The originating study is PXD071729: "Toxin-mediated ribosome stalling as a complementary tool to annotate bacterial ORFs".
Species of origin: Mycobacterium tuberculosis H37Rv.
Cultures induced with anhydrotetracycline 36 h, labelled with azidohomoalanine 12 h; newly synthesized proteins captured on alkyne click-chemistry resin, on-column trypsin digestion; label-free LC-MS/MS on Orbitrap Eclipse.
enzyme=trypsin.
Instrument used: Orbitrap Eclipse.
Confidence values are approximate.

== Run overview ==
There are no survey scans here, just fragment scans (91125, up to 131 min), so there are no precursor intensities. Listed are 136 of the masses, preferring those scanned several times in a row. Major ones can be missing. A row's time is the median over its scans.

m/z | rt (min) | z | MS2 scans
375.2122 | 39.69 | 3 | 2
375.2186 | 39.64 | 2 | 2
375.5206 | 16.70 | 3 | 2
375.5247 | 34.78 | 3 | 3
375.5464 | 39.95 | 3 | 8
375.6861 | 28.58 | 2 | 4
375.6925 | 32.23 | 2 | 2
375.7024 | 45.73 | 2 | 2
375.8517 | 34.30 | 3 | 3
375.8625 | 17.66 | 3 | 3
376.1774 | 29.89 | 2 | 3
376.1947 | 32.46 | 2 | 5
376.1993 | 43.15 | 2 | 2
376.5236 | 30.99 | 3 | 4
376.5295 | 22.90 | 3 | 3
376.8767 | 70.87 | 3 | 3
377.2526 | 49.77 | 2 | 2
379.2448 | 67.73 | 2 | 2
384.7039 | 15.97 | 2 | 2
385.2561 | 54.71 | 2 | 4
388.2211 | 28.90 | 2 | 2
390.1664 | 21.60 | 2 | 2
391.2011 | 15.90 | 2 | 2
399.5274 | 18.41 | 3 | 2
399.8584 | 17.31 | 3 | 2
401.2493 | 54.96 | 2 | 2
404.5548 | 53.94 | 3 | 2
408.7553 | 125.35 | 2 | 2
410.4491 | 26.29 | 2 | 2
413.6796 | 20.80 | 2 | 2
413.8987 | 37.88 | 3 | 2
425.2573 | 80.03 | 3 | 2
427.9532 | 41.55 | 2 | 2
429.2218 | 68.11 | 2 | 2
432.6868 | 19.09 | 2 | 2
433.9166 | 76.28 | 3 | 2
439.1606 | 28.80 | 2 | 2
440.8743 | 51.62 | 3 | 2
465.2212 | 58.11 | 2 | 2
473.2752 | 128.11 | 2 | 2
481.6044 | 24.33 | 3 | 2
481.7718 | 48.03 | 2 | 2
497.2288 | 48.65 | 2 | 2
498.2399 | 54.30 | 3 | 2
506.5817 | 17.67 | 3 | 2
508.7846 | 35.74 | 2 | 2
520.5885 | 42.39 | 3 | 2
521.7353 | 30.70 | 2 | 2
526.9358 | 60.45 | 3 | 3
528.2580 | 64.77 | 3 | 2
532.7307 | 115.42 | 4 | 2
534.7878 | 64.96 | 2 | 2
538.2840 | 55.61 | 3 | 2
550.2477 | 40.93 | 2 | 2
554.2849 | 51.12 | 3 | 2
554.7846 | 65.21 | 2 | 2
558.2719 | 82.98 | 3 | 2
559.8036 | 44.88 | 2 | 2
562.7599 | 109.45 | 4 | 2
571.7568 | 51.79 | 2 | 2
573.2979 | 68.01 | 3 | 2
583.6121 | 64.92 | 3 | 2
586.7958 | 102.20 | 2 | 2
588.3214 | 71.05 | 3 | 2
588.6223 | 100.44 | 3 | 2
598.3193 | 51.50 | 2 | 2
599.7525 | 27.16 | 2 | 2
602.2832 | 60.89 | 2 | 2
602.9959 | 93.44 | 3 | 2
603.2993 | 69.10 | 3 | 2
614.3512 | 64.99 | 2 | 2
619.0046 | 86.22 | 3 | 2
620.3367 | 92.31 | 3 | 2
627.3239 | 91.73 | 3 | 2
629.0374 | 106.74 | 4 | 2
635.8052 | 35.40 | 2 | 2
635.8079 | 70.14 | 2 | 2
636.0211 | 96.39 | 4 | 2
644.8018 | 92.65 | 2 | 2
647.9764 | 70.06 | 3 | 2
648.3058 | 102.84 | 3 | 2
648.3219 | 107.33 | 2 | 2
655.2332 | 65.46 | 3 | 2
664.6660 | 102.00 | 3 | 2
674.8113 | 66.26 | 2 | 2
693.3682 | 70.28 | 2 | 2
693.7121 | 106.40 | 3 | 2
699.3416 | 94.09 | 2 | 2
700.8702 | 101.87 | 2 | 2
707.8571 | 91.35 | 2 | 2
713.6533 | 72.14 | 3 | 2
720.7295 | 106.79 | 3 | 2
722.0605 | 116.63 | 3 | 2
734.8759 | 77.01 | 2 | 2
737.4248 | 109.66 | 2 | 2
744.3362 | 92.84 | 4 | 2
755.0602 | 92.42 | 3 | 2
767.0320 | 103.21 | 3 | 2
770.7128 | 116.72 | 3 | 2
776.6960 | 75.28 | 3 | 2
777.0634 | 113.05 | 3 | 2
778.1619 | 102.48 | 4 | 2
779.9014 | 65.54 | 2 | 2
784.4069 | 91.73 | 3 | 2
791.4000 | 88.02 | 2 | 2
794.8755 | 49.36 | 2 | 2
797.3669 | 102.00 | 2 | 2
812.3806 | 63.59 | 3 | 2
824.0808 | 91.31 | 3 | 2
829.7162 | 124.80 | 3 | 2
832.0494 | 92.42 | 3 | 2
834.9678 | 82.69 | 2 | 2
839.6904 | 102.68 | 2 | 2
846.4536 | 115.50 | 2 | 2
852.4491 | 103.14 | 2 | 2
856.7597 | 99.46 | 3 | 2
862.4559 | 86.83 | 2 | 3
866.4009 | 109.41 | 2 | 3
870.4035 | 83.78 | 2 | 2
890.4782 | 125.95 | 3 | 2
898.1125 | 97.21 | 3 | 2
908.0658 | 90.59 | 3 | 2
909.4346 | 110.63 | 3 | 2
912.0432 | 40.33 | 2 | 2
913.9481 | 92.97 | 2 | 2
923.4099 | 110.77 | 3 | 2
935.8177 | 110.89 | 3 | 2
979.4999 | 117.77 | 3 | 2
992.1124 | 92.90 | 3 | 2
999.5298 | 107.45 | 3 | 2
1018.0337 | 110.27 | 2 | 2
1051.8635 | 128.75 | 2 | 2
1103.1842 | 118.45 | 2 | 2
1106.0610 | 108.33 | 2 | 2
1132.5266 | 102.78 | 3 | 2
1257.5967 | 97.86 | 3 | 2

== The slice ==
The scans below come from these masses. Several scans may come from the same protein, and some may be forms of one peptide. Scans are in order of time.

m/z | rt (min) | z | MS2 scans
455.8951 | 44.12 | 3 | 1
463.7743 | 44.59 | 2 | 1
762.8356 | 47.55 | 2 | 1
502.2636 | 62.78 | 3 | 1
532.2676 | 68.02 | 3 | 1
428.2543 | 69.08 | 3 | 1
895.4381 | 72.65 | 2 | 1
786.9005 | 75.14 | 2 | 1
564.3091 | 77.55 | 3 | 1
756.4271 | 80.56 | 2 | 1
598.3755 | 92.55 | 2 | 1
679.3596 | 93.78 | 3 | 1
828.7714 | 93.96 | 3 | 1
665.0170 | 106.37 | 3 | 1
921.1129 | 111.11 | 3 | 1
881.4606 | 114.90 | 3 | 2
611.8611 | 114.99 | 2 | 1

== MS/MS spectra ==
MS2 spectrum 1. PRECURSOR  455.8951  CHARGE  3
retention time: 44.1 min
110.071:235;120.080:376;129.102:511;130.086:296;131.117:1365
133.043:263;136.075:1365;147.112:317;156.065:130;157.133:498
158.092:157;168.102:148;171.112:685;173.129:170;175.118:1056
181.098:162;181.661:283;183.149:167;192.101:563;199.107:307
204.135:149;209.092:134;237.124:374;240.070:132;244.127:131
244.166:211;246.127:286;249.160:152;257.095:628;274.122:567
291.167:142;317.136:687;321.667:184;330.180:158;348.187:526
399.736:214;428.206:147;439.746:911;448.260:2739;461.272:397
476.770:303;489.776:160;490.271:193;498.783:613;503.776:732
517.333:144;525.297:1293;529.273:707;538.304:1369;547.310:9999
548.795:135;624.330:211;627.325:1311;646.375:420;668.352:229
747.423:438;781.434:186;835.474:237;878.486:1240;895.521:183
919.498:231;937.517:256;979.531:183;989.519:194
Ions assigned: imm Y at 136.075 | y4 at 348.187 | y1-H2O at 129.102 | y5 at 461.272 | y1 at 147.112 | y1-NH3 at 130.086 | y6 at 624.330 | y4-H2O at 330.180 | y2 at 204.135 | y3 at 291.167 | b2 at 244.127
Call: DKPDPSTYIGSGK selected as M+1
Match probability: 90%
Competing matches: none in contention
From: GTPase HflX (hflX, O33230)

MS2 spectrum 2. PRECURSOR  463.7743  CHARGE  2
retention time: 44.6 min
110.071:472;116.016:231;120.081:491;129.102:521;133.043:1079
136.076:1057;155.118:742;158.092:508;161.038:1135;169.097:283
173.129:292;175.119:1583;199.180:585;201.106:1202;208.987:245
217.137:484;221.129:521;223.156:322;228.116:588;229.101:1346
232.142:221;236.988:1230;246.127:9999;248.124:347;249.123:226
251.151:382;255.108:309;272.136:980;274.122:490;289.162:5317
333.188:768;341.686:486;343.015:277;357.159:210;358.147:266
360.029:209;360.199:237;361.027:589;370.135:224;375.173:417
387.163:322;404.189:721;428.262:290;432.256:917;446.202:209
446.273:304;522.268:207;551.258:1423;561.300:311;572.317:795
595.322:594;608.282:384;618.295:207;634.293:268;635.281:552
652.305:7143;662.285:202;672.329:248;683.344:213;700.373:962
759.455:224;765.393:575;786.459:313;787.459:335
Ions assigned: y1 at 175.119 | y7 at 700.373 | y6 at 572.317 | a2 at 199.180 | y1-NH3 at 158.092 | y7-H2O++ at 341.686 | y4 at 428.262 | y2 at 232.142 | y7-NH3 at 683.344
Call: LLQGSPVGR
Match probability: 90%
Competing matches: none in contention
From: Conserved protein (Rv0862c, O53874)
Probable co-eluting peptide: C[Carbamidomethyl]ITFDNR (2+), giving b2 at 274.122 | y2 at 289.162 | b3 at 375.173 | y3 at 404.189 | y4 at 551.258 | y5 at 652.305 | y6 at 765.393

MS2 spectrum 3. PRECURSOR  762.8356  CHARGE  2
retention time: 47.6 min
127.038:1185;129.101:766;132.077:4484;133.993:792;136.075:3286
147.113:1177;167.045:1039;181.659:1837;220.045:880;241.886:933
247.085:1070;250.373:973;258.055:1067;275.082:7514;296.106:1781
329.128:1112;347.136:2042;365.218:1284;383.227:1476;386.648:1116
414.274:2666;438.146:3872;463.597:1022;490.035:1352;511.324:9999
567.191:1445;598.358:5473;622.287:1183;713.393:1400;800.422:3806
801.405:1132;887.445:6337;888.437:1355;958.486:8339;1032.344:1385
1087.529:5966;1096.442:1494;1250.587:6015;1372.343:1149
Ions assigned: y5 at 511.324 | y10 at 958.486 | b2 at 275.082 | y9 at 887.445 | y12 at 1250.587 | y11 at 1087.529 | y6 at 598.358 | b3 at 438.146 | y8 at 800.422 | imm Y at 136.075 | y4 at 414.274 | b4 at 567.191 | y7 at 713.393 | internal PPGL at 365.218 | y1 at 147.113 | a2 at 247.085 | b2-NH3 at 258.055 | y1-H2O at 129.101
Call: NC[Carbamidomethyl]YEASSDSPPGLK
Match probability: 99%
Competing matches: none in contention
From: endopeptidase La (Rv3194c, O53340)

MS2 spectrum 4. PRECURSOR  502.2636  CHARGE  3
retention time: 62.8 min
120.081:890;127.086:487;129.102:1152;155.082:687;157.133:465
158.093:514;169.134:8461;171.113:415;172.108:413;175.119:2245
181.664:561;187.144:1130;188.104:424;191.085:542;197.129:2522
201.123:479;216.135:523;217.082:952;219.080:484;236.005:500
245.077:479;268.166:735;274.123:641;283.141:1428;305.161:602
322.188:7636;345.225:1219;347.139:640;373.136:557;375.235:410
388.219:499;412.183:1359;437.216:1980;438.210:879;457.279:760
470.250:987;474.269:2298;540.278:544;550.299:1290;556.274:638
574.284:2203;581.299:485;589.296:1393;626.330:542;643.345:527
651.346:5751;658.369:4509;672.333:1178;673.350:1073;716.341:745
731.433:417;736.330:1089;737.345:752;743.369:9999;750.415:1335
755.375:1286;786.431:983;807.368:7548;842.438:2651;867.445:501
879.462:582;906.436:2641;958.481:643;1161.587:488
Ions assigned: y2 at 322.188 | y5 at 651.346 | y1 at 175.119 | y3 at 437.216 | internal PGQ at 283.141 | internal PGQE at 412.183 | y6 at 750.415 | y4 at 550.299 | b7 at 755.375 | imm F at 120.081 | y2-NH3 at 305.161 | y7 at 879.462 | b6 at 626.330 | y1-NH3 at 158.093 | y10 at 1161.587 | y10++ at 581.299 | a2 at 188.104
Call: NTKPGQEVTIDFR
Match probability: 99%
Competing matches: none in contention
From: endopeptidase La (Rv3194c, O53340)

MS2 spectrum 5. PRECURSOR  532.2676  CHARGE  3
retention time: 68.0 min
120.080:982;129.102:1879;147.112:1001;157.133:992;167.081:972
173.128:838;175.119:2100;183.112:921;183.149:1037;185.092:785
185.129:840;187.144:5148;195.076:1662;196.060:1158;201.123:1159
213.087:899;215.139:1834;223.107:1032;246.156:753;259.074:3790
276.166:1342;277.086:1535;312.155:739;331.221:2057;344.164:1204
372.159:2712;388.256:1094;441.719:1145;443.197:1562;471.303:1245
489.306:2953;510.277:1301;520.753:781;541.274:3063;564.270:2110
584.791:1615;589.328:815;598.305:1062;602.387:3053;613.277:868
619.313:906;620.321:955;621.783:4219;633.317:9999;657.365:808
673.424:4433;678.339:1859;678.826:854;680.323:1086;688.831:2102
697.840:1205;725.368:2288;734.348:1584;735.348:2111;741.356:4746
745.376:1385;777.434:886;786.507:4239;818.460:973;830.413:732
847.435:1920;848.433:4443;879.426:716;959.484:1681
Ions assigned: y10++ at 633.317 | y12++ at 741.356 | y8++ at 541.274 | y11-H2O++ at 688.831 | y1 at 175.119 | y2 at 331.221 | y9++ at 584.791 | y11++ at 697.840 | b2 at 201.123 | imm F at 120.080 | b2-H2O at 183.112 | a2 at 173.128 | b3-H2O at 312.155
Call: LSEPSPYVEFDRR
Match probability: 99%
Competing matches: none in contention
From: Pantothenate kinase (coaA, P9WPA7)
Probable co-eluting peptide: EM[Oxidation]LAITGAIK (2+), giving y1 at 147.112 | b2 at 277.086 | y4 at 388.256 | y5 at 489.306 | y6 at 602.387 | y7 at 673.424 | y8 at 786.507

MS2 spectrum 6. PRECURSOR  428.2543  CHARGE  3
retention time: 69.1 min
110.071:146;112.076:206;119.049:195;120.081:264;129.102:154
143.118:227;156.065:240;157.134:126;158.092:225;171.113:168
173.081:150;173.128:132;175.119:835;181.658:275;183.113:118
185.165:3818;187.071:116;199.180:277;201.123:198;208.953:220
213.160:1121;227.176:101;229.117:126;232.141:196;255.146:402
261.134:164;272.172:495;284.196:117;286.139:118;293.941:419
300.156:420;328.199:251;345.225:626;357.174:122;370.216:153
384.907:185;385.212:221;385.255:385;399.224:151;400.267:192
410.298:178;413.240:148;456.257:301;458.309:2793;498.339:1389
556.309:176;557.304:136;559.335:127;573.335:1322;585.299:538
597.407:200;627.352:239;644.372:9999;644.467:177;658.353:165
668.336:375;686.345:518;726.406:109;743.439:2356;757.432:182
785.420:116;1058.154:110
Ions assigned: y4 at 498.339 | y1 at 175.119 | b5 at 585.299 | b6 at 686.345 | y2 at 272.172 | y2-NH3 at 255.146 | y3 at 385.255 | b6-H2O at 668.336 | b4 at 456.257 | y1-NH3 at 158.092 | y5 at 597.407 | a6 at 658.353 | a5 at 557.304 | b7 at 785.420
Call: RIDAETVILPR
Match probability: 99%
Competing matches: none in contention
From: Conserved protein (Rv0862c, O53874)
Probable co-eluting peptide: IVADILGR (2+), giving b2 at 213.160 | y2 at 232.141 | b3 at 284.196 | y3 at 345.225 | b4 at 399.224 | y4 at 458.309 | y5 at 573.335 | y6 at 644.372 | y7 at 743.439

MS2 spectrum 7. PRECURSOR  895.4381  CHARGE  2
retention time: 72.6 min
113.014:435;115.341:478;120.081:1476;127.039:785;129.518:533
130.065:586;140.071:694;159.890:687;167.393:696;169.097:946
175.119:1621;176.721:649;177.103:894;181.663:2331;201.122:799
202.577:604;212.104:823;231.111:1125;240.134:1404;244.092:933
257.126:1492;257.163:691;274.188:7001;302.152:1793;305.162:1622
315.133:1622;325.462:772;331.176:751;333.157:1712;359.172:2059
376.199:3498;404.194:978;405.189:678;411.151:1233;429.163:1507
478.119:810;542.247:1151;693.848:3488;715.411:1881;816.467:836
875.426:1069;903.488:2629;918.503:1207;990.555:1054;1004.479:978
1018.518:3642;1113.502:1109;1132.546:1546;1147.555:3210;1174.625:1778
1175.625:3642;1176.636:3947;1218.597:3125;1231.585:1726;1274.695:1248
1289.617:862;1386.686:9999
Ions assigned: y14 at 1386.686 | y2 at 274.188 | y10 at 1018.518 | a5 at 376.199 | y14++ at 693.848 | y11 at 1147.555 | y12 at 1218.597 | y9 at 903.488 | y7 at 715.411 | b4 at 333.157 | a4 at 305.162 | y1 at 175.119 | imm F at 120.081 | internal APA at 240.134 | b5 at 404.194 | internal AP at 169.097 | y2-NH3 at 257.163
Call: GAGFAPAAEDSTGAVVDVR
Match probability: 99%
Competing matches: none in contention
From: Conserved protein (Rv0862c, O53874)

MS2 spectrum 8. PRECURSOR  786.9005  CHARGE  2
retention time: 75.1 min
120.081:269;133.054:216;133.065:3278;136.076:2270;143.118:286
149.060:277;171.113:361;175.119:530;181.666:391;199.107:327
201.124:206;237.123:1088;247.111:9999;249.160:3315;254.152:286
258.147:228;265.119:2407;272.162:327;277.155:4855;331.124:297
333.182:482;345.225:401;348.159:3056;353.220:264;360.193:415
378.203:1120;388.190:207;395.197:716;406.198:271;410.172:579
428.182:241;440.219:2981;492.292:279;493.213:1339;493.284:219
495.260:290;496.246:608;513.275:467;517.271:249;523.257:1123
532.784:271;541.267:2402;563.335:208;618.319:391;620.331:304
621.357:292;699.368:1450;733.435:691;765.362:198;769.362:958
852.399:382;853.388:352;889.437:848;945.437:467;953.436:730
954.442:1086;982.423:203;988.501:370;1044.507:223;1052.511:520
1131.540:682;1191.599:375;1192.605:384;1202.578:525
Ions assigned: y7 at 699.368 | y11 at 1131.540 | y12 at 1202.578 | y9 at 945.437 | b2 at 171.113 | b3 at 272.162 | a2 at 143.118 | b3-H2O at 254.152 | b4-H2O at 353.220 | y10 at 1044.507
Call: AVTVASVMDPGPSVDK
Match probability: 90%
Competing matches: none in contention
From: endopeptidase La (Rv3194c, O53340)
Probable co-eluting peptide: GIIHAAGITNDQLVTSM[Oxidation]TGDAVR (3+), giving y1 at 175.119 | y3 at 345.225 | b5 at 492.292 | b6 at 563.335 | y6 at 618.319 | b8 at 733.435 | y7 at 765.362 | y9 at 953.436 | y10 at 1052.511

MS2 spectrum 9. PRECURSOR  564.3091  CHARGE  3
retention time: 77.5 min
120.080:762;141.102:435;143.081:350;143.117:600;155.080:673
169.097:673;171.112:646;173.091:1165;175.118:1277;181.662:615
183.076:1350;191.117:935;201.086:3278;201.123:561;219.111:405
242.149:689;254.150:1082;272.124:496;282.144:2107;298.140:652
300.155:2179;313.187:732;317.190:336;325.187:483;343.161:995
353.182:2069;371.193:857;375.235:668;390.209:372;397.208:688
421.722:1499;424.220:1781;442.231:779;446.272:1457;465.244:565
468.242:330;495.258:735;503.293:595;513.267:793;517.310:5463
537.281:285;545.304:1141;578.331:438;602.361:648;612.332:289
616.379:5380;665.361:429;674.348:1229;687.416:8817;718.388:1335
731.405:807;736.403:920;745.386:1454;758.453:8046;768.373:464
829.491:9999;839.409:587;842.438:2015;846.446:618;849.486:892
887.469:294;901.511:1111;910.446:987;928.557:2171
Ions assigned: y8 at 842.438 | y8++ at 421.722 | y7 at 745.386 | b7-H2O at 718.388 | y1 at 175.118 | y6 at 674.348 | y5 at 545.304 | b7 at 736.403 | b8 at 849.486 | b4 at 465.244 | b5 at 578.331 | b6 at 665.361 | y3 at 317.190
Call: VVHELSALPAEVEAAR
Match probability: 90%
Competing matches: none in contention
From: Biotin-dependent 3-methylcrotonyl-coenzyme A carboxylase alpha1 subunit (accA2, P71538)
Probable co-eluting peptide: EAVAAAVAASLR (2+), giving b2 at 201.086 | b3 at 300.155 | b4 at 371.193 | y3 at 375.235 | b5 at 442.231 | y4 at 446.272 | b6 at 513.267 | y5 at 517.310 | b7 at 612.332 | y6 at 616.379 | y7 at 687.416 | y8 at 758.453 | y9 at 829.491 | y10 at 928.557

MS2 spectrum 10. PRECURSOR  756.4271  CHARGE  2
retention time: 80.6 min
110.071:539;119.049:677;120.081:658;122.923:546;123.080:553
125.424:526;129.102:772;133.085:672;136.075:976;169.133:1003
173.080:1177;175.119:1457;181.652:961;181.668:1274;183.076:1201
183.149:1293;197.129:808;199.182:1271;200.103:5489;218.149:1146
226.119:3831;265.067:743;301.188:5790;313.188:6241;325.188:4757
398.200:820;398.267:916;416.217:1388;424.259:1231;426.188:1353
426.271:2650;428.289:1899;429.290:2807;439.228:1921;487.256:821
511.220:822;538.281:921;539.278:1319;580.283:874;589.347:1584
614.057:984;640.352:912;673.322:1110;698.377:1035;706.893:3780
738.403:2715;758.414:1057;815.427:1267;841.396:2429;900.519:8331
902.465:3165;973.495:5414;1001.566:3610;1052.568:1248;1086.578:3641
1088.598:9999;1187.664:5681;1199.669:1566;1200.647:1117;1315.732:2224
Ions assigned: b3 at 313.188 | y3 at 301.188 | b2 at 200.103 | y11 at 973.495 | y12 at 1086.578 | y10 at 902.465 | b4 at 426.271 | y13 at 1199.669 | y4 at 416.217 | y9 at 815.427 | b2-NH3 at 183.076 | y8 at 758.414 | y5 at 487.256 | y4-H2O at 398.200 | y1-H2O at 129.102
Call: AQLLIASGSLAADPGK
Match probability: 99%
Competing matches: none in contention
From: Signal transduction histidine-protein kinase/phosphatase MprB (mprB, P9WGL1)

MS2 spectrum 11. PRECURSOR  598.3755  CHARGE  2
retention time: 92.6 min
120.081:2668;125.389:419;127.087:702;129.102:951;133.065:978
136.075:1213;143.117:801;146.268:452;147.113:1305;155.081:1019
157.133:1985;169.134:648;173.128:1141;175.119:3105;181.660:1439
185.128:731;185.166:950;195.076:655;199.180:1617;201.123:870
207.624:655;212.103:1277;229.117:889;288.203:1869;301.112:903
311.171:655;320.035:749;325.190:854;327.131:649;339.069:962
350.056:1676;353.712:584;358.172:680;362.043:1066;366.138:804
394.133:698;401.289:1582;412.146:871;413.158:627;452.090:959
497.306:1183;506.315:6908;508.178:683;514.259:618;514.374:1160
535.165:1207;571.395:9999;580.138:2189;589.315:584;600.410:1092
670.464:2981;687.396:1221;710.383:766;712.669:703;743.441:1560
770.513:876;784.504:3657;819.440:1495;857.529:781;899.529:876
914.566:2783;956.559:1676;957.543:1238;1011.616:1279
Ions assigned: y11++ at 506.315 | y10 at 914.566 | a2 at 157.133 | y1 at 147.113 | y11 at 1011.616 | y11-H2O++ at 497.306 | y6 at 600.410 | y1-H2O at 129.102 | y8 at 770.513 | b2 at 185.128
Call: ALPGSGLGLAIVK
Match probability: 99%
Competing matches: none in contention
From: Signal transduction histidine-protein kinase/phosphatase MprB (mprB, P9WGL1)

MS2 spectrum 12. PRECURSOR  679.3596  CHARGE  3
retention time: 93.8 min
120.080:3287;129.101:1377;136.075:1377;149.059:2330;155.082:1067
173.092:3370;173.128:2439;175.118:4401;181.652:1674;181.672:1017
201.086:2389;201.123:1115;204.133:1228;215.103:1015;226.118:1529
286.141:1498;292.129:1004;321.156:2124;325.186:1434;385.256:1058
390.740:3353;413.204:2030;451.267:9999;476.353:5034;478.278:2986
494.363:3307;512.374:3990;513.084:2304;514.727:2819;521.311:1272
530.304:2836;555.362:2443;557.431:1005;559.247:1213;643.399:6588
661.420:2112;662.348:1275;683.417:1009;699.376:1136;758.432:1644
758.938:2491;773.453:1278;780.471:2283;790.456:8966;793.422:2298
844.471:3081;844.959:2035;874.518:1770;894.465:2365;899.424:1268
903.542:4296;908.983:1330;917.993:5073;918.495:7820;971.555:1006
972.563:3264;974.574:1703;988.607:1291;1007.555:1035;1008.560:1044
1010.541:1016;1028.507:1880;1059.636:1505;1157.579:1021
Ions assigned: y17++ 13C at 918.495 | y17++ at 917.993 | y1 at 175.118 | a2 at 173.092 | imm F at 120.080 | y16++ at 844.471 | y4 at 478.278 | y14++ 13C at 758.938 | b2 at 201.086 | y8 at 894.465 | y7 at 793.422 | b10 at 1028.507 | y14++ at 758.432 | y17-H2O++ at 908.983 | y9 13C at 1008.560 | y9 at 1007.555
Call: AEFGDGRPVVLTDTVGFVR selected as M+1
Match probability: 90%
Competing matches: none in contention
From: GTPase HflX (hflX, O33230)

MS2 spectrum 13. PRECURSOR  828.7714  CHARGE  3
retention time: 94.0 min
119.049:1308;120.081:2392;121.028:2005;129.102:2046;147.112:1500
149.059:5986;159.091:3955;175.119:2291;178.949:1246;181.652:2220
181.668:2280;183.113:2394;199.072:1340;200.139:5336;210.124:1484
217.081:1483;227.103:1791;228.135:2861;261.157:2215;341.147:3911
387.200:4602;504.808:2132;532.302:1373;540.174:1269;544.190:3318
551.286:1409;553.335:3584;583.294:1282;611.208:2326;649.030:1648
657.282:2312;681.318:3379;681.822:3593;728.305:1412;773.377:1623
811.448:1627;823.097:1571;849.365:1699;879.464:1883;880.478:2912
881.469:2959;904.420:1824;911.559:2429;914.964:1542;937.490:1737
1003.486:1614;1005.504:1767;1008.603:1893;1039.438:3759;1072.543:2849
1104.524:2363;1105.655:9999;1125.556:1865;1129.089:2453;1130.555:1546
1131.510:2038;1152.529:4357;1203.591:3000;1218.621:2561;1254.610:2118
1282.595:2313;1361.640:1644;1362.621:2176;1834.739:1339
Ions assigned: y10 at 1105.655 | a2 at 200.139 | b13-NH3++ at 681.822 | y10++ at 553.335 | b13-H2O++ at 681.318 | b2 at 228.135 | y20++ at 1072.543 | y21++ at 1129.089 | y8 at 911.559 | y2 at 261.157 | b13-NH3 at 1362.621 | y9++ at 504.808 | y1-H2O at 129.102 | y9 at 1008.603 | b9-H2O at 937.490 | b13-H2O at 1361.640 | prec-NH3+++ at 823.097 | y17++ at 914.964 | y1 at 147.112 | b2-H2O at 210.124
Call: QVISEVIADHDGDPPPELLVVNK
Match probability: 90%
Competing matches: none in contention
From: GTPase HflX (hflX, O33230)

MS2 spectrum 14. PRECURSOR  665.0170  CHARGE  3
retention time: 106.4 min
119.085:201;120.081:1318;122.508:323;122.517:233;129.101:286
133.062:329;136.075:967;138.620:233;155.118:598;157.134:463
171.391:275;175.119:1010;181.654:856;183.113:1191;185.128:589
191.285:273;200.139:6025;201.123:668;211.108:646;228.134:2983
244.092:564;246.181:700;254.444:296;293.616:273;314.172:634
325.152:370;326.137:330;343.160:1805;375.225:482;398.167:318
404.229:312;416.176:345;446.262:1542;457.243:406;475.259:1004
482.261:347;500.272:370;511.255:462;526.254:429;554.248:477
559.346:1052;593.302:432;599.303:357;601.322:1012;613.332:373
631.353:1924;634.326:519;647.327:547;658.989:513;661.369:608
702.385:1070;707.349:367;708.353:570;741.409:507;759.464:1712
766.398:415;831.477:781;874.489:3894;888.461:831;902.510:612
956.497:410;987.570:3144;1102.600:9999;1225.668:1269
Ions assigned: y6 at 631.353 | y7 at 702.385 | y1 at 175.119 | y4 at 475.259 | imm Y at 136.075 | y9 at 888.461 | b2 at 244.092 | b7 at 741.409 | b5-H2O at 511.255 | y4-H2O at 457.243 | y6-H2O at 613.332 | b4 at 416.176 | b4-H2O at 398.167 | y3 at 404.229
Call: DQATLVISYLDAAGVATQR selected as M+1
Match probability: 99%
Competing matches: none in contention
From: Conserved protein (Rv0862c, O53874)

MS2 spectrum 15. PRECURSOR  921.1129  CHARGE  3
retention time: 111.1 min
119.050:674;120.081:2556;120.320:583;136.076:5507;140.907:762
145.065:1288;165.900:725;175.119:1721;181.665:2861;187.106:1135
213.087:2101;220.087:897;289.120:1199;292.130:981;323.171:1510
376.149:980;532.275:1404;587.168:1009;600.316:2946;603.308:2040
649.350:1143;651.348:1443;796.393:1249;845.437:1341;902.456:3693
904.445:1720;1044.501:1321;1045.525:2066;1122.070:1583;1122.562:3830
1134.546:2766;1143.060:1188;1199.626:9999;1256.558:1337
Ions assigned: y11 at 1199.626 | imm Y at 136.076 | y21++ 13C at 1122.562 | y8 at 902.456 | y11++ at 600.316 | imm F at 120.081 | internal PD at 213.087 | y5 at 603.308 | y1 at 175.119 | y21++ at 1122.070 | internal PPQ at 323.171 | y4 at 532.275 | y7 at 845.437 | b2-H2O at 289.120 | internal YPD at 376.149
Call: [Acetyl]-TYPDPPQTGLSDFTPSLGELALEDR
Match probability: 90%
Competing matches: none in contention
From: GTPase HflX (hflX, O33230)

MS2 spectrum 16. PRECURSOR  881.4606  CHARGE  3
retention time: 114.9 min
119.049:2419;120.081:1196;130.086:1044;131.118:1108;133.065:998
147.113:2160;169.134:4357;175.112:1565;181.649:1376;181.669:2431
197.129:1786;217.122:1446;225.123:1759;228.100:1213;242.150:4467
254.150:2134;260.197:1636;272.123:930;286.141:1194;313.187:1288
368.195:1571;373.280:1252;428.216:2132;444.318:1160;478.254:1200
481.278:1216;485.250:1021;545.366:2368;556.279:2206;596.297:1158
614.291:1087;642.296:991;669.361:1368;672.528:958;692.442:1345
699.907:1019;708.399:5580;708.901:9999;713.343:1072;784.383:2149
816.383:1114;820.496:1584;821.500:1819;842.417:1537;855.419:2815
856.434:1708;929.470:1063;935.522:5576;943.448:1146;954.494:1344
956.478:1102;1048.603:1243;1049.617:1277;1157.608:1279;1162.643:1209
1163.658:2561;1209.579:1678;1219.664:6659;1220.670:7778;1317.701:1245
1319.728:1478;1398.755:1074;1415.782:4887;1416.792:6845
Ions assigned: y11 13C at 1220.670 | y13 13C at 1416.792 | y11 at 1219.664 | y13++ at 708.399 | y8 at 935.522 | y13 at 1415.782 | b2 at 242.150 | internal PV-CO at 169.134 | b9 at 855.419 | y5 at 545.366 | b6 at 556.279 | y1 at 147.113 | b8 at 784.383 | internal PVG at 254.150 | internal PV at 197.129 | b2-NH3 at 225.123 | b13-H2O at 1209.579 | y2 at 260.197 | y7 at 820.496 | internal PVGN at 368.195 | b7 at 669.361 | y6 at 692.442 | b10 at 954.494 | b3 at 313.187 | y3 at 373.280 | y9 at 1048.603 | internal PVGNL at 481.278 | y10 at 1162.643 | imm F at 120.081 | internal DAV at 286.141 | y4 at 444.318 | y13-NH3 at 1398.755 | y1-NH3 at 130.086 | internal VDG at 272.123
Call: LQAGDAIDAVDGTPVGNLDQFTALLK
Match probability: 99%
Competing matches: none in contention
From: endopeptidase La (Rv3194c, O53340)

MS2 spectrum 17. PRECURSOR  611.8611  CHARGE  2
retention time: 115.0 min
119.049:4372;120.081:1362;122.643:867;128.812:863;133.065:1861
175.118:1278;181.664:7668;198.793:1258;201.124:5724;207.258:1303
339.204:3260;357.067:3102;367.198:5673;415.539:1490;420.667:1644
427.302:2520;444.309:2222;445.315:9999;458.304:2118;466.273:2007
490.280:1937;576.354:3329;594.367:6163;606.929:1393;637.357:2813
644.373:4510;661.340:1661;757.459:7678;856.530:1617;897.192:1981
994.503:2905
Ions assigned: y7 at 757.459 | b4 at 367.198 | y6 at 644.373 | a4 at 339.204 | y4 at 458.304 | b5 at 466.273 | y8 at 856.530 | y1 at 175.118
Call: [Gln->pyro-Glu]-QAALVLADALVR
Match probability: 90%
Competing matches: none in contention
From: Biotin-dependent 3-methylcrotonyl-coenzyme A carboxylase alpha1 subunit (accA2, P71538)

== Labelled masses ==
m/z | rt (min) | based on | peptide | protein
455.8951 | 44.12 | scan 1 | DKPDPSTYIGSGK selected as M+1 | hflX
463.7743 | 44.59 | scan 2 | LLQGSPVGR | Conserved protein (O53874)
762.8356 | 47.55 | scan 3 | NC[Carbamidomethyl]YEASSDSPPGLK | endopeptidase La (O53340)
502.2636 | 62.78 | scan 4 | NTKPGQEVTIDFR | endopeptidase La (O53340)
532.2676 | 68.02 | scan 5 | LSEPSPYVEFDRR | coaA
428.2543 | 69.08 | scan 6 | RIDAETVILPR | Conserved protein (O53874)
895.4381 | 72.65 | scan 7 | GAGFAPAAEDSTGAVVDVR | Conserved protein (O53874)
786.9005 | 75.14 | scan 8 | AVTVASVMDPGPSVDK | endopeptidase La (O53340)
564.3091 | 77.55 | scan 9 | VVHELSALPAEVEAAR | accA2
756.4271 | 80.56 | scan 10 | AQLLIASGSLAADPGK | mprB
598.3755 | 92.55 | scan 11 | ALPGSGLGLAIVK | mprB
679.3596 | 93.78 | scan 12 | AEFGDGRPVVLTDTVGFVR selected as M+1 | hflX
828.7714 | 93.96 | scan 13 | QVISEVIADHDGDPPPELLVVNK | hflX
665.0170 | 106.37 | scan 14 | DQATLVISYLDAAGVATQR selected as M+1 | Conserved protein (O53874)
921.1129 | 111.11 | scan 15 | [Acetyl]-TYPDPPQTGLSDFTPSLGELALEDR | hflX
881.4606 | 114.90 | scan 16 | LQAGDAIDAVDGTPVGNLDQFTALLK | endopeptidase La (O53340)
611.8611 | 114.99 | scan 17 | [Gln->pyro-Glu]-QAALVLADALVR | accA2

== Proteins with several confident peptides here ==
- Scans 1, 12, 13 and 15: 4 peptides of GTPase HflX (hflX, O33230). These scans cover residues 21-45, 115-127, 312-330 and 373-395 of its 495 residues.
- Scans 2, 6, 7 and 14: 4 peptides of Conserved protein (Rv0862c, O53874). These scans cover residues 165-173, 198-208, 620-638 and 699-717 of its 756 residues.
- Scans 3, 4, 8 and 16: 4 peptides of endopeptidase La (Rv3194c, O53340). These scans cover residues 135-189 and 301-314 of its 340 residues.
- Scans 9 and 17: 2 peptides of Biotin-dependent 3-methylcrotonyl-coenzyme A carboxylase alpha1 subunit (accA2, P71538). These scans cover residues 159-174 and 401-412 of its 667 residues.
- Scans 10 and 11: 2 peptides of Signal transduction histidine-protein kinase/phosphatase MprB (mprB, P9WGL1). These scans cover residues 63-78 and 420-432 of its 504 residues.